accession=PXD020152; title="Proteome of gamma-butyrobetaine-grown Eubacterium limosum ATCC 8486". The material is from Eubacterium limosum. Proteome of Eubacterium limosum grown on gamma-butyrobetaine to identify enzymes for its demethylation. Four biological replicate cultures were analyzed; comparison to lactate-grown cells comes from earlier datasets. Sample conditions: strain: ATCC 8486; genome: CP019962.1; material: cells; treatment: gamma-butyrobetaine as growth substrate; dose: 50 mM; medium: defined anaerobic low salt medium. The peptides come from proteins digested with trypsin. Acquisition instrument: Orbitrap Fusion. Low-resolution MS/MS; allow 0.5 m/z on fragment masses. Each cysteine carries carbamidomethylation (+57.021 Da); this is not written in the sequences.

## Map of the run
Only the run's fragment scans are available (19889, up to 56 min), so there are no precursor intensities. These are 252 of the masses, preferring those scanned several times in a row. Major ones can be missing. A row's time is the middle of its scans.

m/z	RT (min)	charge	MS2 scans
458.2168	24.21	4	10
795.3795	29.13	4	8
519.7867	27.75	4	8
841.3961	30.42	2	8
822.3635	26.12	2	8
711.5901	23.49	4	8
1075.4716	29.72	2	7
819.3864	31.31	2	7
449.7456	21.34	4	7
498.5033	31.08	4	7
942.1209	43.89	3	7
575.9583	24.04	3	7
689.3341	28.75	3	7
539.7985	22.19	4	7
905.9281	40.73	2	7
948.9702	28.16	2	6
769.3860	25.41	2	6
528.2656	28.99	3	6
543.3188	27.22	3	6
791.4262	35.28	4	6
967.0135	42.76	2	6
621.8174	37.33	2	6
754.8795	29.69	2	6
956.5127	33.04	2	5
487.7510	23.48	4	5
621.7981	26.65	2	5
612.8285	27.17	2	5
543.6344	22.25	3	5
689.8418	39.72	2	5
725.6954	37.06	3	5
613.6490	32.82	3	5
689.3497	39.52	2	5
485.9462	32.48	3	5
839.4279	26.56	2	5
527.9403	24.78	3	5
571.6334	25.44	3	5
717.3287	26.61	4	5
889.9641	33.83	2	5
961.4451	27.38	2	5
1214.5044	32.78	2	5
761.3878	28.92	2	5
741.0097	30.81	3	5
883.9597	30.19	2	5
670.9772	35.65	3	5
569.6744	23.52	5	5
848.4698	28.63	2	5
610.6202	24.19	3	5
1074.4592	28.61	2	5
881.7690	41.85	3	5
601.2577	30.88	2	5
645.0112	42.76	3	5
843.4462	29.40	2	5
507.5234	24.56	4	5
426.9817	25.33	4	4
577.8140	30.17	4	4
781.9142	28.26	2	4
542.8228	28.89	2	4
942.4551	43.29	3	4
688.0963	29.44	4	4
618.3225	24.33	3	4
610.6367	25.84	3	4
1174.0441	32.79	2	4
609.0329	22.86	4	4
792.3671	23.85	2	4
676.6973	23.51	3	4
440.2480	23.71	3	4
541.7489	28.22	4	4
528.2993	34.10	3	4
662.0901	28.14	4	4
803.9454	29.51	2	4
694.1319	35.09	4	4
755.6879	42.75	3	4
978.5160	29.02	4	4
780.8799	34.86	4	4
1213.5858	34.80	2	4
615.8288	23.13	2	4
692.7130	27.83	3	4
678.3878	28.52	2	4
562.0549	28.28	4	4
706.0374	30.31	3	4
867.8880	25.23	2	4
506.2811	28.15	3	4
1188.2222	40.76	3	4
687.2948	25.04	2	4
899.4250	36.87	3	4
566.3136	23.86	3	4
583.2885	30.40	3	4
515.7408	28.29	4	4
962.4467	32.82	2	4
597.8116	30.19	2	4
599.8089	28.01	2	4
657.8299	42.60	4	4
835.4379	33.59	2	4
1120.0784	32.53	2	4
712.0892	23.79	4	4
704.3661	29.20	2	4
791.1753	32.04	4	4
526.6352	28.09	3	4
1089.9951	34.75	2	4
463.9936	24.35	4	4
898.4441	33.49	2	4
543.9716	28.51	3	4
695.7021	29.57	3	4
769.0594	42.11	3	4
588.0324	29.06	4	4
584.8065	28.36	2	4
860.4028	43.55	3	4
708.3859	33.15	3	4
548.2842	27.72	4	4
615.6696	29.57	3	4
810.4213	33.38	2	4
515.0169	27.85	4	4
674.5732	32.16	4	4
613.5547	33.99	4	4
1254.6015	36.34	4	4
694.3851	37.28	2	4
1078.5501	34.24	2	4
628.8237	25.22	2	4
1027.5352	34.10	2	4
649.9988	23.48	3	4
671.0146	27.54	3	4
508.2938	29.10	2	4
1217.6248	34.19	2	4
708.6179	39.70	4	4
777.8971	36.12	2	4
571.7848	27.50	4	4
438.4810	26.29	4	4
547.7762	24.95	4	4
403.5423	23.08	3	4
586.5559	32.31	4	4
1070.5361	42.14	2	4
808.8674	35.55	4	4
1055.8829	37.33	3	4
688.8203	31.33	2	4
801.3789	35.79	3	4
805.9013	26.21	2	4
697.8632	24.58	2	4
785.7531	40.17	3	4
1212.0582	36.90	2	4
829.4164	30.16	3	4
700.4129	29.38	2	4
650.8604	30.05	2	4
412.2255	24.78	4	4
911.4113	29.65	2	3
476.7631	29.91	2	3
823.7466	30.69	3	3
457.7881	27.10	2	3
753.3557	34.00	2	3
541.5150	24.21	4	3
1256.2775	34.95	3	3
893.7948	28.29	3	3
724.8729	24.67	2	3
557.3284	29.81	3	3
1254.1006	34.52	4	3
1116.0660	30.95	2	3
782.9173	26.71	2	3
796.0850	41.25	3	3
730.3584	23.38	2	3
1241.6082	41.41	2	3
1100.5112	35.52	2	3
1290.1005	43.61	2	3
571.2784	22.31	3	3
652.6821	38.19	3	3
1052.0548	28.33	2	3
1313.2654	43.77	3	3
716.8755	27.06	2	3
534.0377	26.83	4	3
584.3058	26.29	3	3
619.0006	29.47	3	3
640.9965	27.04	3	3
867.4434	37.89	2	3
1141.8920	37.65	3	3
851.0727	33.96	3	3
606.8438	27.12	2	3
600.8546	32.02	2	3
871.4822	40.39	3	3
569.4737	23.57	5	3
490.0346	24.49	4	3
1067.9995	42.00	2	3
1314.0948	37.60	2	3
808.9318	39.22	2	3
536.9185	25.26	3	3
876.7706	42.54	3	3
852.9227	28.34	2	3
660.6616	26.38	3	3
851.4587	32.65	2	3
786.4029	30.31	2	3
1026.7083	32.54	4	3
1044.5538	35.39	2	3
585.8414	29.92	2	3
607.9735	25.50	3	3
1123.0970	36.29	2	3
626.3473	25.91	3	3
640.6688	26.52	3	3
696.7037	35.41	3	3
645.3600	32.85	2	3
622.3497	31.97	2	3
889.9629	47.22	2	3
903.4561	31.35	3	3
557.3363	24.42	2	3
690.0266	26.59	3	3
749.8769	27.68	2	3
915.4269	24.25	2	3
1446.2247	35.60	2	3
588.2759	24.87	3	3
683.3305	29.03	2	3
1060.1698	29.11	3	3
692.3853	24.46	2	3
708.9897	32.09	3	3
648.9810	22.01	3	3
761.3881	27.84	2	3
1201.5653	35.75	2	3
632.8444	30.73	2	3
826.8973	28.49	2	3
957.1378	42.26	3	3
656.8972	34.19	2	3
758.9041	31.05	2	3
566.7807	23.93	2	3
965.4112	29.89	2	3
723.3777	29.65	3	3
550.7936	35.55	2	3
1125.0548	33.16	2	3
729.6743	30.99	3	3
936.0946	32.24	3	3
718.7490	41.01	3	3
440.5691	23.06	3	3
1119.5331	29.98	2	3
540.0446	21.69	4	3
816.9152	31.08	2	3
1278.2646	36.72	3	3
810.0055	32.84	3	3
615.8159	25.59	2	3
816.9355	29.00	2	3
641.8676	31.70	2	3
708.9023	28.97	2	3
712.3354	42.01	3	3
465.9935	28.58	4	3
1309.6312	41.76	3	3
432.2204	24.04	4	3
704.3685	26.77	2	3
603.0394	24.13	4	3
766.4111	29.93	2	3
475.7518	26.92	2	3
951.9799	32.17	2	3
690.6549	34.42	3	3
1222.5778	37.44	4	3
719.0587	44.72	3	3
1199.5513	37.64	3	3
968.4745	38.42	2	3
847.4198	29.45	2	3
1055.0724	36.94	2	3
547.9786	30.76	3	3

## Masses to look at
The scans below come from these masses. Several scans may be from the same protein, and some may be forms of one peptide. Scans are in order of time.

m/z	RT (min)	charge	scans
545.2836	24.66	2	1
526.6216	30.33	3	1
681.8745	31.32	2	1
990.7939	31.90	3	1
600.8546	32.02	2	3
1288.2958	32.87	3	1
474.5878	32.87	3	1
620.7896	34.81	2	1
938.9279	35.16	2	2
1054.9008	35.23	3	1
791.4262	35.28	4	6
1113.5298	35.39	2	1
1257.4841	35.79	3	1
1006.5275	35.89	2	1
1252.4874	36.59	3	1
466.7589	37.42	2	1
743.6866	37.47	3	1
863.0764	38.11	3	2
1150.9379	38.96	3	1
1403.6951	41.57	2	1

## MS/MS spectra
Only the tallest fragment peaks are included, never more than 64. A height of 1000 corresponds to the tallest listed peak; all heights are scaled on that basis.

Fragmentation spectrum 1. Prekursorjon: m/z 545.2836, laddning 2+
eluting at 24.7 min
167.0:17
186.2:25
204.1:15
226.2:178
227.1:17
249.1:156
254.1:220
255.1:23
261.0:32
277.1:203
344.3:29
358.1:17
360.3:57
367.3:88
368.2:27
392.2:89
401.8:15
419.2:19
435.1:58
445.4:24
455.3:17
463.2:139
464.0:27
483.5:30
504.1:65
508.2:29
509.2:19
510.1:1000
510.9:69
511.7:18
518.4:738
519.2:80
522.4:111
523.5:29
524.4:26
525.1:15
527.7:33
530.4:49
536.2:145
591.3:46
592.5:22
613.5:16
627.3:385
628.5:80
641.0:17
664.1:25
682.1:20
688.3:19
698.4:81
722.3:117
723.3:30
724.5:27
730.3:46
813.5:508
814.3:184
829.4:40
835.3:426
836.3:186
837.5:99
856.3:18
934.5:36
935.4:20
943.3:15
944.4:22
Sequences that fit:
1) FEDAPGIVNK | 99%
Protein: Cell division protein SepF (sepF, A0AAC9QUH1)
Assignments:
249.1 a2
261.0 y2
277.1 b2
360.3 y3
392.2 b3
435.1 a4
463.2 b4
464.0 b4 13C
530.4 y5
536.2 p-H2O++
627.3 y6
628.5 y6 13C
698.4 y7
730.3 b7
813.5 y8
814.3 y8 13C
829.4 b8

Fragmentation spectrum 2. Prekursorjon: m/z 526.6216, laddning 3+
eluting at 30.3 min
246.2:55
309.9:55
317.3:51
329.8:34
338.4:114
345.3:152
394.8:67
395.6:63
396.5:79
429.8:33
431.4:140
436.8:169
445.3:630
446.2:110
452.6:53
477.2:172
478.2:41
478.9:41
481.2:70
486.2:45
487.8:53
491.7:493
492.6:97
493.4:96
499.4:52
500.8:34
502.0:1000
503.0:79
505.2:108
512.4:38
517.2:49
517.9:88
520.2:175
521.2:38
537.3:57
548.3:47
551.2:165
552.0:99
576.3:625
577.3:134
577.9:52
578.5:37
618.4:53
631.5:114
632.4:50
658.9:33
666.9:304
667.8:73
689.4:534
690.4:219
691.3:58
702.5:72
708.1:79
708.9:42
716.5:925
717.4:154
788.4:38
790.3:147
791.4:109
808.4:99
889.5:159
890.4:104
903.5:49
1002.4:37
Sequences that fit:
1) RYANIGDVIVCAVK | 99%
Protein: Large ribosomal subunit protein uL14 (rplN, A0A0U3EDC3)
Assignments:
246.2 y2
317.3 y3
338.4 b6++
345.3 y6++
394.8 y7++
445.3 b8++
477.2 y4
478.2 y4 13C
502.0 b9++
505.2 b4
537.3 y10++
551.2 b10++
576.3 y5
577.3 y5 13C
618.4 b5
631.5 b11++
666.9 b12++
689.4 y6
690.4 y6 13C
716.5 b13++
788.4 y7
790.3 b7
889.5 b8
890.4 b8 13C
903.5 y8
1002.4 b9

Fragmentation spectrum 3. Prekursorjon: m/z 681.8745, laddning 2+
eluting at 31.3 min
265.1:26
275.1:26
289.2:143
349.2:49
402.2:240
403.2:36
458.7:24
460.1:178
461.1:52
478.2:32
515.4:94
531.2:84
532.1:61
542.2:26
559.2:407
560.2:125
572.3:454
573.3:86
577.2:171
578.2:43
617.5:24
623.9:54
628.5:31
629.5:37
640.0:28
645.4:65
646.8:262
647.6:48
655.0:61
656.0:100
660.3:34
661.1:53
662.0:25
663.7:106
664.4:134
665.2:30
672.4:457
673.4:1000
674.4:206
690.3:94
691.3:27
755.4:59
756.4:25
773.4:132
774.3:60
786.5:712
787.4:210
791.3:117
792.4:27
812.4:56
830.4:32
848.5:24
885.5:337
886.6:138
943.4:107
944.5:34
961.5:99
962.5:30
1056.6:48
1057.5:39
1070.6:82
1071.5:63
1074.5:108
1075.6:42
Sequences that fit:
1) EYGQVITGLINR | 99%
Protein: Anthranilate phosphoribosyltransferase (trpD, A0AAC9W475)
Assignments:
265.1 a2
275.1 b2-H2O
289.2 y2
402.2 y3
403.2 y3 13C
460.1 b4-H2O
478.2 b4
515.4 y4
559.2 b5-H2O
572.3 y5
573.3 y5 13C
577.2 b5
578.2 b5 13C
617.5 y11++
673.4 y6
674.4 y6 13C
690.3 b6
691.3 b6 13C
773.4 b7-H2O
786.5 y7
787.4 y7 13C
791.3 b7
792.4 b7 13C
830.4 b8-H2O
848.5 b8
885.5 y8
886.6 y8 13C
943.4 b9-H2O
961.5 b9
962.5 b9 13C
1056.6 b10-H2O
1070.6 y10
1071.5 y10 13C
1074.5 b10
1075.6 b10 13C

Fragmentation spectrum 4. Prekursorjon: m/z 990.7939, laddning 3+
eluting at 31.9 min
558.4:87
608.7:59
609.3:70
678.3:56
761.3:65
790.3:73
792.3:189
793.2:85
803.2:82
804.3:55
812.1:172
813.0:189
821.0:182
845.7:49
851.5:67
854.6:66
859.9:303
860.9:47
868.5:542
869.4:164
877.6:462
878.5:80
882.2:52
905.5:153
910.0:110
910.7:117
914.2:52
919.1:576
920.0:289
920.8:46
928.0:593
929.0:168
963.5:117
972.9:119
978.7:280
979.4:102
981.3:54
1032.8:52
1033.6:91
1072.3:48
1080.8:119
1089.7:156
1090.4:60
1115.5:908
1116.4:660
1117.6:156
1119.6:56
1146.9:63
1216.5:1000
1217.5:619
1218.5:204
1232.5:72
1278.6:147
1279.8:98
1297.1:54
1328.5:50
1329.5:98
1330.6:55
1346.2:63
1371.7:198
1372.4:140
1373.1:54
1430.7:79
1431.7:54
Sequences that fit:
1) QVSVSTSM[+15.9949]EKDESDTITPILNWDDDK as its M+1 isotope | 90%
Protein: Cell division protein SepF (sepF, A0AAC9QUH1)
Assignments:
558.4 y9++
678.3 y5
792.3 y6
793.2 y6 13C
812.1 b15-H2O++
821.0 b15++
868.5 b16-H2O++
877.6 b16++
905.5 y7
919.1 b17-H2O++
928.0 b17++
1089.7 b20++
1115.5 y9
1116.4 y9 13C
1216.5 y10
1217.5 y10 13C
1278.6 y22++
1297.1 b23++
1329.5 y11
1330.6 y11 13C
1371.7 y24++
1430.7 y12
1431.7 y12 13C

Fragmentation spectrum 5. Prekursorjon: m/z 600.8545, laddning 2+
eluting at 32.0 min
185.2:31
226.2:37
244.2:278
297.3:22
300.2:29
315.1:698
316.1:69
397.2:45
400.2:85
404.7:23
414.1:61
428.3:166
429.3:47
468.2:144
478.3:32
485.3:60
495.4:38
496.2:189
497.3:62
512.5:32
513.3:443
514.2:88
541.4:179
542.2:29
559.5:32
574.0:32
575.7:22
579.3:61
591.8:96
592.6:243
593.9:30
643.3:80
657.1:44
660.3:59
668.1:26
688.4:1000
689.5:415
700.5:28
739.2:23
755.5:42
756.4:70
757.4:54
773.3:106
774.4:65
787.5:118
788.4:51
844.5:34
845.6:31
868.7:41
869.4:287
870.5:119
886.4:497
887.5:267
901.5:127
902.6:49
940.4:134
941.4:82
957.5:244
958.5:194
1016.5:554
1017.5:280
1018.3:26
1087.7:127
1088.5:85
Sequences that fit:
1) IADNVFILAPK | 99%
Protein: Cell division protein SepF (sepF, A0AAC9QUH1)
Assignments:
185.2 b2
226.2 y2-H2O
244.2 y2
297.3 y3-H2O
300.2 b3
315.1 y3
397.2 b4-NH3
414.1 b4
428.3 y4
429.3 y4 13C
485.3 a5
495.4 b5-H2O
496.2 b5-NH3
497.3 b5-NH3 13C
513.3 b5
514.2 b5 13C
541.4 y5
542.2 y5 13C
591.8 p-H2O++
643.3 b6-NH3
660.3 b6
688.4 y6
689.5 y6 13C
755.5 b7-H2O
756.4 b7-NH3
773.3 b7
774.4 b7 13C
787.5 y7
788.4 y7 13C
869.4 b8-NH3
870.5 b8-NH3 13C
886.4 b8
887.5 b8 13C
901.5 y8
902.6 y8 13C
940.4 b9-NH3
941.4 b9-NH3 13C
957.5 b9
1016.5 y9
1017.5 y9 13C
1087.7 y10
1088.5 y10 13C

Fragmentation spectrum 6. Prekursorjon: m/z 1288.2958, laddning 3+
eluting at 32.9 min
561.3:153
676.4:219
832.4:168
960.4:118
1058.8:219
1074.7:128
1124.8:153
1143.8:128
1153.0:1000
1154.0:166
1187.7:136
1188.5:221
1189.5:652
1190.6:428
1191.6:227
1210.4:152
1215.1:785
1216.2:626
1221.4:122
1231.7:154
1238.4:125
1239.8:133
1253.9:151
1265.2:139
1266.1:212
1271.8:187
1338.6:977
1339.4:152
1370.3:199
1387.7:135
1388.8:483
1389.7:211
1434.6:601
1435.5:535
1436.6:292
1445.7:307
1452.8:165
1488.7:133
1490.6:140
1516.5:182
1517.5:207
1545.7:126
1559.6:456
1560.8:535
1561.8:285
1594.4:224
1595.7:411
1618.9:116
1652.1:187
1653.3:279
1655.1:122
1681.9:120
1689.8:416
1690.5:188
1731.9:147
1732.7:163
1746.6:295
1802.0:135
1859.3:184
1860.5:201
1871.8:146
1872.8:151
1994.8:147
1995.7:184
Sequences that fit: unidentified

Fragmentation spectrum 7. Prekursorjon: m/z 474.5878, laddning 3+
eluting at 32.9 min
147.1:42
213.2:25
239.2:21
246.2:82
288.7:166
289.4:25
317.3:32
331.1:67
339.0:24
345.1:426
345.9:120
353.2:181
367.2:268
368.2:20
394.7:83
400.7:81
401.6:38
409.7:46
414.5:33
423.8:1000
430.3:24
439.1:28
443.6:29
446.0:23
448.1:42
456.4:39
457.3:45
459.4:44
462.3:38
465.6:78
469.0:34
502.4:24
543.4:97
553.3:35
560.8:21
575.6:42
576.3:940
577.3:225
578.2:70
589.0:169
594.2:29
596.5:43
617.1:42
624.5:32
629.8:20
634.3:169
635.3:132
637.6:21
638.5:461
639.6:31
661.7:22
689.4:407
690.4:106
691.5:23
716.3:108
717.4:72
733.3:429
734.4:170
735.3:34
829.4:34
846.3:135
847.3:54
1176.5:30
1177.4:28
Compared with scan 2, the neutral mass is about 156.10 Da lighter. Shared peaks include that scan's y2, y3, y5, y6, y6++ and y7++. Moved by the same mass, divided by the ion's charge: that scan's b5 to 462.3 (b4 here), b7 to 634.3 (b6 here), b8 to 733.3 (b7 here), b8++ to 367.2 (b7++ here), b9 to 846.3 (b8 here).
Sequences that fit:
1) YANIGDVIVCAVK | 99%
Protein: Large ribosomal subunit protein uL14 (rplN, A0A0U3EDC3)
Assignments:
147.1 y1
239.2 y4++
246.2 y2
288.7 y5++
317.3 y3
331.1 b3-H2O
345.1 y6++
367.2 b7++
394.7 y7++
423.8 b8++
462.3 b4
553.3 b10++
576.3 y5
577.3 y5 13C
589.0 b11++
594.2 y11++
634.3 b6
638.5 b12++
689.4 y6
690.4 y6 13C
716.3 b7-NH3
733.3 b7
734.4 b7 13C
829.4 b8-NH3
846.3 b8
847.3 b8 13C
1176.5 b11

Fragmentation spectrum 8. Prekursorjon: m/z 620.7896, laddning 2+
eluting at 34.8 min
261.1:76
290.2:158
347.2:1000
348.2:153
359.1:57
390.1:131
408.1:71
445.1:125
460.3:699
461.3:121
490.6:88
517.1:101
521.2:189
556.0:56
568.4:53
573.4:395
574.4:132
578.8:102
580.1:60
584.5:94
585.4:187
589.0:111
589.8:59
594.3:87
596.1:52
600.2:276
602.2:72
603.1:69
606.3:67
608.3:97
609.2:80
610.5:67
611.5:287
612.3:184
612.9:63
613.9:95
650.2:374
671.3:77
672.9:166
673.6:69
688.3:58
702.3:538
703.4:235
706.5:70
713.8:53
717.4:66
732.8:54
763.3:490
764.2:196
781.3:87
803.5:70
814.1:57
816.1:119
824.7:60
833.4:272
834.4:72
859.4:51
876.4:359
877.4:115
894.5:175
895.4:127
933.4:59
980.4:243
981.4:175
Sequences that fit:
1) EMFMEILGDR | 99%
Protein: Anthranilate phosphoribosyltransferase (trpD, A0AAC9W475)
Assignments:
261.1 b2
290.2 y2
347.2 y3
390.1 b3-H2O
408.1 b3
460.3 y4
461.3 y4 13C
521.2 b4-H2O
573.4 y5
574.4 y5 13C
650.2 b5-H2O
702.3 y6
703.4 y6 13C
763.3 b6-H2O
764.2 b6-H2O 13C
781.3 b6
833.4 y7
834.4 y7 13C
876.4 b7-H2O
877.4 b7-H2O 13C
894.5 b7
895.4 b7 13C
933.4 b8-H2O
980.4 y8
981.4 y8 13C

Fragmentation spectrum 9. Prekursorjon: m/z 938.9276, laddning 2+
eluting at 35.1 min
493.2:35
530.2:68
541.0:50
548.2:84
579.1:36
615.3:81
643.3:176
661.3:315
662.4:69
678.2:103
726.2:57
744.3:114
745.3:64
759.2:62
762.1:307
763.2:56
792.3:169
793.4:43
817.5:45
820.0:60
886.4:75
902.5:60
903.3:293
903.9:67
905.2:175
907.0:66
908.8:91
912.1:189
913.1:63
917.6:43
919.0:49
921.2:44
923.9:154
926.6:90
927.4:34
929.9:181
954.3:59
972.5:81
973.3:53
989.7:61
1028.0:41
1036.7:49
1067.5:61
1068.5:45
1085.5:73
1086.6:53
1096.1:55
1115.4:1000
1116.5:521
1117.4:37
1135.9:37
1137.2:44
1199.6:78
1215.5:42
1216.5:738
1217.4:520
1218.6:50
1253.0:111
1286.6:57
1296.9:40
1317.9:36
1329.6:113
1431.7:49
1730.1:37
Sequences that fit:
1) DESDTITPILNWDDDK | 90%
Protein: Cell division protein SepF (sepF, A0AAC9QUH1)
Assignments:
530.2 b5-H2O
548.2 b5
643.3 b6-H2O
661.3 b6
662.4 b6 13C
678.2 y5
744.3 b7-H2O
745.3 b7-H2O 13C
762.1 b7
763.2 b7 13C
792.3 y6
793.4 y6 13C
905.2 y7
929.9 p-H2O++
972.5 b9
973.3 b9 13C
1067.5 b10-H2O
1068.5 b10-H2O 13C
1085.5 b10
1086.6 b10 13C
1115.4 y9
1116.5 y9 13C
1199.6 b11
1216.5 y10
1217.4 y10 13C
1329.6 y11

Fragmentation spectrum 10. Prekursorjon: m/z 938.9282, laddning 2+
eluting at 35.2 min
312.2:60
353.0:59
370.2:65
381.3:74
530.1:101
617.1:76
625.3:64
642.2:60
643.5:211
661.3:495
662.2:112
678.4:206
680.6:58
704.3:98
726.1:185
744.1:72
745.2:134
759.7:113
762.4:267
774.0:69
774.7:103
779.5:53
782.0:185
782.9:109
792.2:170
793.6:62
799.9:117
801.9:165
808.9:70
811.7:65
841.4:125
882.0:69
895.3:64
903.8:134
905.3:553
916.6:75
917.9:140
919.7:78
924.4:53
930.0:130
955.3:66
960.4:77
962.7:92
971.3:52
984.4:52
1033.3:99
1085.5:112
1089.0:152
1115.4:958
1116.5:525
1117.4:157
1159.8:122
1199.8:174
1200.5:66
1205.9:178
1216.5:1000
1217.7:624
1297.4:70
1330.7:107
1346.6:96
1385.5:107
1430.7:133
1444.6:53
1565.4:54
Same precursor as scan 9 and at about the same time. The peaks in common include that scan's b6, b7, b10, y5, y6, y7, y9 and y10.
Sequences that fit:
1) DESDTITPILNWDDDK | 90%
Protein: Cell division protein SepF (sepF, A0AAC9QUH1)
Assignments:
530.1 b5-H2O
661.3 b6
662.2 b6 13C
678.4 y5
762.4 b7
792.2 y6
841.4 b8-H2O
905.3 y7
930.0 p-H2O++
1085.5 b10
1115.4 y9
1116.5 y9 13C
1216.5 y10
1217.7 y10 13C
1385.5 b12
1430.7 y12

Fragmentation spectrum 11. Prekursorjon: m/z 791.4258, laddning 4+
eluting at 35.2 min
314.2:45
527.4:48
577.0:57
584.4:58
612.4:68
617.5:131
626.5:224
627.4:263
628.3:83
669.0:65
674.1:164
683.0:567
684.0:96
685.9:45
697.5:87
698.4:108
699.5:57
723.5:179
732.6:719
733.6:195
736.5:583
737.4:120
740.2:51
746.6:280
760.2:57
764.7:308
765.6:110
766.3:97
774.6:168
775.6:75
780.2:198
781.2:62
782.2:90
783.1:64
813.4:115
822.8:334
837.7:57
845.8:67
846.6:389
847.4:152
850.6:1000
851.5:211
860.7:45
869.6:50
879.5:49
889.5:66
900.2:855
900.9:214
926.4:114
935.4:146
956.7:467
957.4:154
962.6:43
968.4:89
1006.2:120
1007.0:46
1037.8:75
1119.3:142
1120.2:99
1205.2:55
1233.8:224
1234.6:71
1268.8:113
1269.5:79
Compared with scan 1, the neutral mass is about 2073.12 Da heavier. The peaks in common include scan 1's y6, y7 and y8.
Sequences that fit:
1) RTGLVGIGDGPEVLVLDPERFEDAPGIVNK | 99%
Protein: Cell division protein SepF (sepF, A0AAC9QUH1)
Assignments:
314.2 y6++
527.4 b5
577.0 b12++
584.4 b6
626.5 b13++
627.4 y6
628.3 y6 13C
683.0 b14++
697.5 b7
698.4 y7
699.5 y7 13C
723.5 b15-H2O++
732.6 b15++
736.5 y13++ or b8-H2O
746.6 y20+++
780.2 b16-H2O++
813.4 y8
822.8 y23+++ or b23+++
846.6 b17++
850.6 y15++
860.7 y24+++
869.6 b9
879.5 y25+++
900.2 y16++
926.4 b10
935.4 b27+++
956.7 y17++
968.4 b28+++
1006.2 y18++
1037.8 b20++
1119.3 y20++
1205.2 y22++
1268.8 b24++

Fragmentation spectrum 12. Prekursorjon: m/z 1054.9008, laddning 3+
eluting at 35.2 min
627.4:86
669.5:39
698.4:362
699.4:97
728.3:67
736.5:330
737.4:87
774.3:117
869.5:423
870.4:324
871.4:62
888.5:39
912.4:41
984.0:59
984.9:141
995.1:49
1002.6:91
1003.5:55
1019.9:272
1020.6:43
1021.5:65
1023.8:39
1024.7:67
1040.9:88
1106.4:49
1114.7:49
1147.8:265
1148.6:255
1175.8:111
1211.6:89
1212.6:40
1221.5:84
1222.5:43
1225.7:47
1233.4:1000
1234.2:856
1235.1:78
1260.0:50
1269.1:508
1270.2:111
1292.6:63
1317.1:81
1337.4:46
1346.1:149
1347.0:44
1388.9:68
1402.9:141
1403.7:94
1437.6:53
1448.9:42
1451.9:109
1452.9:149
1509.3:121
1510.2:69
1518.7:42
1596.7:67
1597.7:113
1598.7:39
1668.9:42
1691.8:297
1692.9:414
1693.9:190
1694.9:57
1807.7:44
Same neutral mass as scan 11, at another charge and at about the same time. Recurring here: scan 11's b9, b24++, y6 and y7.
Sequences that fit:
1) RTGLVGIGDGPEVLVLDPERFEDAPGIVNK | 90%
Protein: Cell division protein SepF (sepF, A0AAC9QUH1)
Assignments:
627.4 y6
669.5 a7
698.4 y7
699.4 y7 13C
736.5 y13++ or b8-H2O
869.5 b9
1147.8 y21++
1175.8 b22++
1233.4 b23++
1269.1 b24++
1317.1 b25++
1346.1 b26++
1451.9 b28++
1691.8 b17

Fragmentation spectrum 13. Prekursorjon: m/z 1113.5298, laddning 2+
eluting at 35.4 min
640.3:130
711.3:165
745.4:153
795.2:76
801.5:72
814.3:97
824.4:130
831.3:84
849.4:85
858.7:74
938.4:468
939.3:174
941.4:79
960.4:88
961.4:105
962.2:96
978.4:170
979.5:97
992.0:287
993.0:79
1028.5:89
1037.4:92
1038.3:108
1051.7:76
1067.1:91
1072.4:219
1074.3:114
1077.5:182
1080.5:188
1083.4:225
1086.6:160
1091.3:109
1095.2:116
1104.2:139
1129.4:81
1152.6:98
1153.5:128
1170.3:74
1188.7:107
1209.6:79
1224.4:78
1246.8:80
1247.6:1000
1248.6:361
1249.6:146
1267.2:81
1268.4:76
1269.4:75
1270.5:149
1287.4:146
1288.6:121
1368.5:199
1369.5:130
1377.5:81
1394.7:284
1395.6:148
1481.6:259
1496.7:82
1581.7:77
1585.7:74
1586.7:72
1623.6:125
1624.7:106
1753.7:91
Sequences that fit:
1) EITEENDFPIVNLASGEYGK as its M+1 isotope | 55%
2) EITEEDDFPIVNLASGEYGK | 35%
Protein: a variant or close relative of UPF0246 protein PTZ04_15575 (yaaA, A0ABT5URV1), if the peptide is right
Assignments (first sequence):
640.3 y6
711.3 y7
814.3 b7-NH3
824.4 y8
831.3 b7
938.4 y9
939.3 y9 13C
941.4 y17++
960.4 b8-H2O
961.4 b8-NH3
978.4 b8
979.5 b8 13C
992.0 y18++
1037.4 y10
1104.2 p-H2O++
1247.6 y12
1248.6 y12 13C
1270.5 b11-NH3
1394.7 y13
1395.6 y13 13C
1496.7 b13-H2O
1585.7 b14
1586.7 b14 13C
1623.6 y15
1624.7 y15 13C

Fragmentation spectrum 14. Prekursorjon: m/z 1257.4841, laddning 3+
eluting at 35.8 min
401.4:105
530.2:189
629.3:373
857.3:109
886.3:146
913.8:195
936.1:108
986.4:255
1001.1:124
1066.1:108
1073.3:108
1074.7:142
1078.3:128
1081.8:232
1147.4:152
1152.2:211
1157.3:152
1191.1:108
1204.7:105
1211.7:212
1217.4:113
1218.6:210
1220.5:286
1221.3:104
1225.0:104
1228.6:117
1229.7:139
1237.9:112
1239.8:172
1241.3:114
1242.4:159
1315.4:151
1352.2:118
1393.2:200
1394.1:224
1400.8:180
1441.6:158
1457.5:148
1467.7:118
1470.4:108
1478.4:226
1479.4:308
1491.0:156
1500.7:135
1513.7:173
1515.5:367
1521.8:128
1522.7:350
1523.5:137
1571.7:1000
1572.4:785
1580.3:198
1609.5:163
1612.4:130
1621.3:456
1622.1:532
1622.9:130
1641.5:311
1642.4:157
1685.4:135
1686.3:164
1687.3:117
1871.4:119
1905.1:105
Sequences that fit:
1) VFGM[+15.9949]EM[+15.9949]DDDDQYYDDEYYDDEVEEVVEEPR | 90%
Protein: Cell division protein SepF (sepF, A0AAC9QUH1)
Assignments:
530.2 y4
629.3 y5
857.3 y7
986.4 y8
1001.1 b16++
1073.3 b17-H2O++
1147.4 y18++
1228.6 y19++
1315.4 b11
1393.2 b22++
1457.5 b23++
1478.4 b12
1522.7 y24++
1571.7 b25++
1621.3 b26++
1641.5 b13
1642.4 b13 13C

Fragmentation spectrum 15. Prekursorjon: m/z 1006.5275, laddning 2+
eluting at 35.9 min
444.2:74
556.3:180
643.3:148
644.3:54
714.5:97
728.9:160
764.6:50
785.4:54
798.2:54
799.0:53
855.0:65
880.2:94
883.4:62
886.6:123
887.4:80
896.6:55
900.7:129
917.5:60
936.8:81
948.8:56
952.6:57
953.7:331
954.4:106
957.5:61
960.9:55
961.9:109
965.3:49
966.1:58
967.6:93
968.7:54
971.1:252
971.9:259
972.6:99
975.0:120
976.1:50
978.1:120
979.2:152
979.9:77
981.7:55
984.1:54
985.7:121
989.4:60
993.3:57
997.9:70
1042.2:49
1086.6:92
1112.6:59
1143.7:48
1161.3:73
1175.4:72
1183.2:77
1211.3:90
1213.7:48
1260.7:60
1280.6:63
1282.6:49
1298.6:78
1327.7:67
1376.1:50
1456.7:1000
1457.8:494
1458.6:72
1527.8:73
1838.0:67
Sequences that fit:
1) LEELAPWSSVDAAAQGIVR | 99%
Protein: Anthranilate phosphoribosyltransferase (trpD, A0AAC9W475)
Assignments:
444.2 y4
556.3 b5
643.3 y6
644.3 y6 13C
714.5 y7
728.9 y14++
764.6 y15++
785.4 y8
883.4 y9-NH3
981.7 y10-H2O
1086.6 y11
1112.6 b10
1280.6 b12-H2O
1298.6 b12
1456.7 y14
1457.8 y14 13C
1527.8 y15
1838.0 b18

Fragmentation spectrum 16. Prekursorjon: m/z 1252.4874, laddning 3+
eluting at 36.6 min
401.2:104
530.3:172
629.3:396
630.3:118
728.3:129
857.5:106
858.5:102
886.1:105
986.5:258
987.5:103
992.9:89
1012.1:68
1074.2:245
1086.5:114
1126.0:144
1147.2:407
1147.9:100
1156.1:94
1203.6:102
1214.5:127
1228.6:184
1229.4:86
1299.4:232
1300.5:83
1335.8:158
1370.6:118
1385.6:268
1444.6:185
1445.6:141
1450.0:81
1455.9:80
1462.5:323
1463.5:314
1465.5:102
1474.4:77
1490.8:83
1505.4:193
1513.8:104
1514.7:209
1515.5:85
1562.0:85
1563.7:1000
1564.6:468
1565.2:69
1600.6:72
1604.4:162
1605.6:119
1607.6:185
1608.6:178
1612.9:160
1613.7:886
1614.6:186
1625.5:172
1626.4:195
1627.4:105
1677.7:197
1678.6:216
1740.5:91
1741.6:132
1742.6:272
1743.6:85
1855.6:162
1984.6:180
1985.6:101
Sequences that fit:
1) VFGMEM[+15.9949]DDDDQYYDDEYYDDEVEEVVEEPR as its M+1 isotope | 50%
2) VFGM[+15.9949]EMDDDDQYYDDEYYDDEVEEVVEEPR as its M+1 isotope | 45%
Protein: Cell division protein SepF (sepF, A0AAC9QUH1)
Assignments (first sequence):
401.2 y3
530.3 y4
629.3 y5
630.3 y5 13C
728.3 y6
857.5 y7
886.1 y14++
986.5 y8
987.5 y8 13C
992.9 b16++
1074.2 b17++
1147.2 y18++
1156.1 b18++
1214.5 y10
1228.6 y19++
1299.4 b11
1300.5 b11 13C
1335.8 b21++
1444.6 y12
1445.6 y12 13C
1455.9 y23-H2O++
1462.5 b12
1463.5 b12 13C
1465.5 y23++
1513.8 y24-H2O++ or b24++
1563.7 b25++
1607.6 y13
1608.6 y13 13C
1612.9 b26++
1625.5 b13
1626.4 b13 13C
1677.7 b27++
1740.5 b14
1742.6 b28++
1855.6 b15
1984.6 b16
1985.6 b16 13C

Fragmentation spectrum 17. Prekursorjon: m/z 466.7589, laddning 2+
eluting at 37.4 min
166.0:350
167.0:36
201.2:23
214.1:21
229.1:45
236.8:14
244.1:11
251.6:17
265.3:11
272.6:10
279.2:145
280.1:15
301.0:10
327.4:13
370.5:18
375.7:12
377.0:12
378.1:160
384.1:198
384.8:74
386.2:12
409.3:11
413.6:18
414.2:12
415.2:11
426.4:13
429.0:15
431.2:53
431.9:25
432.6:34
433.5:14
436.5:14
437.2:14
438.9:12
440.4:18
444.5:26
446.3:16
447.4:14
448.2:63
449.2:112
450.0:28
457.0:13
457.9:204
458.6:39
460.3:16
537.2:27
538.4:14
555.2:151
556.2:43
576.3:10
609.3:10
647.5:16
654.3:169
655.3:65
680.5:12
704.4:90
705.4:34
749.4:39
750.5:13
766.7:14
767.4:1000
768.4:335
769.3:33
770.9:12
Sequences that fit:
1) DLPTQVIF | 99%
Protein: UPF0246 protein PTZ04_15575 (yaaA, A0ABT5URV1)
Assignments:
166.0 y1
201.2 a2
229.1 b2
279.2 y2
378.1 y3
457.9 p-H2O++
537.2 b5-H2O
555.2 b5
556.2 b5 13C
654.3 b6
655.3 b6 13C
704.4 y6
705.4 y6 13C
749.4 b7-H2O
750.5 b7-H2O 13C
767.4 b7
768.4 b7 13C

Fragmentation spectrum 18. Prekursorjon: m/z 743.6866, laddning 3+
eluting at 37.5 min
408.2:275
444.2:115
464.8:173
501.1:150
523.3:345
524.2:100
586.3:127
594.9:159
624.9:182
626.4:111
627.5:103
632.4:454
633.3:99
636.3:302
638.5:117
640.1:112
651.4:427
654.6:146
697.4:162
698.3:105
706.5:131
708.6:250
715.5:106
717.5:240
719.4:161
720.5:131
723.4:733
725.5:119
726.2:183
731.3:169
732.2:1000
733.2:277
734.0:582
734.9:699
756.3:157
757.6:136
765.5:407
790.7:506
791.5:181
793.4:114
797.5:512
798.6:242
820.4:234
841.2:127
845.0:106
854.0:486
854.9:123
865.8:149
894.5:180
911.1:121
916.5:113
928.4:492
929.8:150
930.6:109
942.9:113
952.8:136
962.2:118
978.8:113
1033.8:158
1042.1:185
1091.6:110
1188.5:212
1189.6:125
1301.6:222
Sequences that fit:
1) GPTAAEVAGSFEAIYEIDTCK | 99%
Protein: Anthranilate phosphoribosyltransferase (trpD, A0AAC9W475)
Assignments:
408.2 y3
464.8 y7++
523.3 y4
524.2 y4 13C
594.9 b13++
626.4 b7
636.3 y5
651.4 b14++
697.4 b8
765.5 y6
797.5 b16++
854.0 b17++
916.5 y16++
928.4 y7
962.2 b19++
1042.1 b20++
1188.5 b13
1189.6 b13 13C
1301.6 b14

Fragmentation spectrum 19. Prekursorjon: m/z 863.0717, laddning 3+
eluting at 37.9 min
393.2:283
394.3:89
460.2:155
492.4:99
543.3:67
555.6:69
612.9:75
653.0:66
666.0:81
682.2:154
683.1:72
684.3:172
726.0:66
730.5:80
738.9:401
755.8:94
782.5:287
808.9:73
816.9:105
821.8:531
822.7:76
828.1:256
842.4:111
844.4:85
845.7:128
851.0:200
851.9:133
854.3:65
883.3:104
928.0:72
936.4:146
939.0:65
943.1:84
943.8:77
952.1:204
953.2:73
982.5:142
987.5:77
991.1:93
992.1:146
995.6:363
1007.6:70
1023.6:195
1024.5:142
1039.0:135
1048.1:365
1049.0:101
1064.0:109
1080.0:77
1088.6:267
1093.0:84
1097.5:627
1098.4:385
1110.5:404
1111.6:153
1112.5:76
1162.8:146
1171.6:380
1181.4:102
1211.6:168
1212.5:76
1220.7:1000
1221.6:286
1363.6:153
Sequences that fit:
1) DFDGDGYHLDEVLSSDSELVFVK as its M+1 isotope | 99%
Protein: UPF0246 protein PTZ04_15575 (yaaA, A0ABT5URV1)
Assignments:
393.2 y3
394.3 y3 13C
492.4 y4
653.0 y12-H2O++
682.2 b12++
738.9 b13++
782.5 b14++
816.9 b15-H2O++
821.8 y7
822.7 y7 13C
883.3 b16++
936.4 y8
1023.6 y9
1024.5 y9 13C
1039.0 b19-H2O++
1048.1 b19++
1088.6 b20-H2O++
1097.5 b20++
1110.5 y10
1111.6 y10 13C
1162.8 y21++
1211.6 b22-H2O++
1220.7 b22++
1363.6 b12

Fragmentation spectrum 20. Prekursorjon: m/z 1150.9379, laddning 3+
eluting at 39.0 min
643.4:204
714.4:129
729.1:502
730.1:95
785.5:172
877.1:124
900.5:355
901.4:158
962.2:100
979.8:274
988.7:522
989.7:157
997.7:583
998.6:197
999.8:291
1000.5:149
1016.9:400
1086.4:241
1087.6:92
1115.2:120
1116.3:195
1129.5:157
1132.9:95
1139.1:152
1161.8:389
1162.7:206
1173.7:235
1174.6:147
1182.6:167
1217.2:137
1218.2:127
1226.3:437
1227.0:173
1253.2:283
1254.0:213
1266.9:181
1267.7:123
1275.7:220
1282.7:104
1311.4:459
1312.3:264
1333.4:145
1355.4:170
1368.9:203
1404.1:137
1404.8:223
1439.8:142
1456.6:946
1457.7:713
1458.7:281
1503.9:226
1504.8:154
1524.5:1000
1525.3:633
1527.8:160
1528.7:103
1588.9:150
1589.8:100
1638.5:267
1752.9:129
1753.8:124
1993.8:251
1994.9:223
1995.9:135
Sequences that fit:
1) STLTPESLGIEPGRLEELAPWSSVDAAAQGIVR as its M+1 isotope | 99%
Protein: Anthranilate phosphoribosyltransferase (trpD, A0AAC9W475)
Assignments:
643.4 y6
714.4 y7
729.1 y14++
785.5 y8
900.5 y9
901.4 y9 13C
962.2 b18++
988.7 b19-H2O++
997.7 b19++
999.8 y10 or b10
1016.9 y29+++
1086.4 y11
1087.6 y11 13C
1139.1 b21++
1161.8 y22++
1173.7 y12
1174.6 y12 13C
1182.6 b22++
1217.2 b23-H2O++ or y23-H2O++
1226.3 y23++ or b23++
1266.9 b24-H2O++
1275.7 b24++
1282.7 b13 or y24++
1311.4 y25++
1333.4 b25++
1368.9 b26++
1404.1 b27++
1439.8 b28++ or y14-NH3
1456.6 y14
1457.7 y14 13C
1503.9 b29++
1524.5 y29++
1527.8 y15
1528.7 y15 13C
1588.9 b31++
1638.5 b32++
1752.9 y17-NH3
1753.8 y17-NH3 13C
1993.8 b19
1994.9 b19 13C

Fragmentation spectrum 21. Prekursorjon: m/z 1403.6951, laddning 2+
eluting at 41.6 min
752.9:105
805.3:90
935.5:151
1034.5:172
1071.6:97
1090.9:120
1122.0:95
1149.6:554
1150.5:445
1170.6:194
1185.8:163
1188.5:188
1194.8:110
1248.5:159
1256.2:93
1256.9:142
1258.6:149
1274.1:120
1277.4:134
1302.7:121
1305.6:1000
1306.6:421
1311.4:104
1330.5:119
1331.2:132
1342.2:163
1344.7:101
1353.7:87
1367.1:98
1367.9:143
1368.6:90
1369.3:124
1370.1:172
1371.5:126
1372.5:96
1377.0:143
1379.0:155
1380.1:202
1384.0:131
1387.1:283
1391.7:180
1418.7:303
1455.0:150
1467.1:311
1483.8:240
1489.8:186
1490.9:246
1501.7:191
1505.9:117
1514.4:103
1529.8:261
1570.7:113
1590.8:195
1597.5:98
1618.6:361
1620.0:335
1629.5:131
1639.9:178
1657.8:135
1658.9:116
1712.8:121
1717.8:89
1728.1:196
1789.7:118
Sequences that fit:
1) ALTSVCGTIDAVEALGVDVDCSVEVVK | 85%
Assignments:
935.5 y8
1034.5 y9
1071.6 b11-H2O
1149.6 y10
1150.5 y10 13C
1170.6 b12-H2O
1188.5 b12
1248.5 y11
1305.6 y12
1306.6 y12 13C
1418.7 y13
1483.8 b15-H2O
1489.8 y14
1501.7 b15
1618.6 y15
1639.9 b17-H2O
1657.8 b17
1658.9 b17 13C
1717.8 y16

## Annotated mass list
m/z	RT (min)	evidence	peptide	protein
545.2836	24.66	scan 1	FEDAPGIVNK	sepF
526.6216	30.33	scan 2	RYANIGDVIVCAVK	rplN
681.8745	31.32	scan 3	EYGQVITGLINR	trpD
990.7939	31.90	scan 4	QVSVSTSM[+15.9949]EKDESDTITPILNWDDDK as its M+1 isotope	sepF
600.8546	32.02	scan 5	IADNVFILAPK	sepF
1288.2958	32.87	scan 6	unassigned	-
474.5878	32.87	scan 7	YANIGDVIVCAVK	rplN
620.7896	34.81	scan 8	EMFMEILGDR	trpD
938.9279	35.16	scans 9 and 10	DESDTITPILNWDDDK	sepF
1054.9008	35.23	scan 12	RTGLVGIGDGPEVLVLDPERFEDAPGIVNK	sepF
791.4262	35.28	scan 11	RTGLVGIGDGPEVLVLDPERFEDAPGIVNK	sepF
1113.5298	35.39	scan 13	EITEENDFPIVNLASGEYGK as its M+1 isotope (uncertain)	a variant or close relative of yaaA, if the peptide is right
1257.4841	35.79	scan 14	VFGM[+15.9949]EM[+15.9949]DDDDQYYDDEYYDDEVEEVVEEPR	sepF
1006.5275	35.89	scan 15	LEELAPWSSVDAAAQGIVR	trpD
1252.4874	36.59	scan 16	VFGMEM[+15.9949]DDDDQYYDDEYYDDEVEEVVEEPR as its M+1 isotope (site uncertain)	sepF
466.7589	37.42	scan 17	DLPTQVIF	yaaA
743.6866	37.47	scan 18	GPTAAEVAGSFEAIYEIDTCK	trpD
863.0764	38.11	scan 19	DFDGDGYHLDEVLSSDSELVFVK as its M+1 isotope	yaaA
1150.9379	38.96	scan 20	STLTPESLGIEPGRLEELAPWSSVDAAAQGIVR as its M+1 isotope	trpD
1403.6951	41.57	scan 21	ALTSVCGTIDAVEALGVDVDCSVEVVK	-

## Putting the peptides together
- Scans 1, 4, 5, 9, 10, 11, 12, 14 and 16: 6 peptides of Cell division protein SepF (sepF, A0AAC9QUH1). These scans cover residues 13-42, 58-87 and 127-163 of its 163 residues.
- Scans 2 and 7: 2 peptides of Large ribosomal subunit protein uL14 (rplN, A0A0U3EDC3). These scans cover residues 31-44 of its 122 residues.
- Scans 3, 8, 15, 18 and 20: 5 peptides of Anthranilate phosphoribosyltransferase (trpD, A0AAC9W475). These scans cover residues 8-19, 29-38, 55-75 and 259-291 of its 369 residues.
- Scans 17 and 19: 2 peptides of UPF0246 protein PTZ04_15575 (yaaA, A0ABT5URV1). These scans cover residues 223-253 of its 253 residues. Scan 13 may belong here too.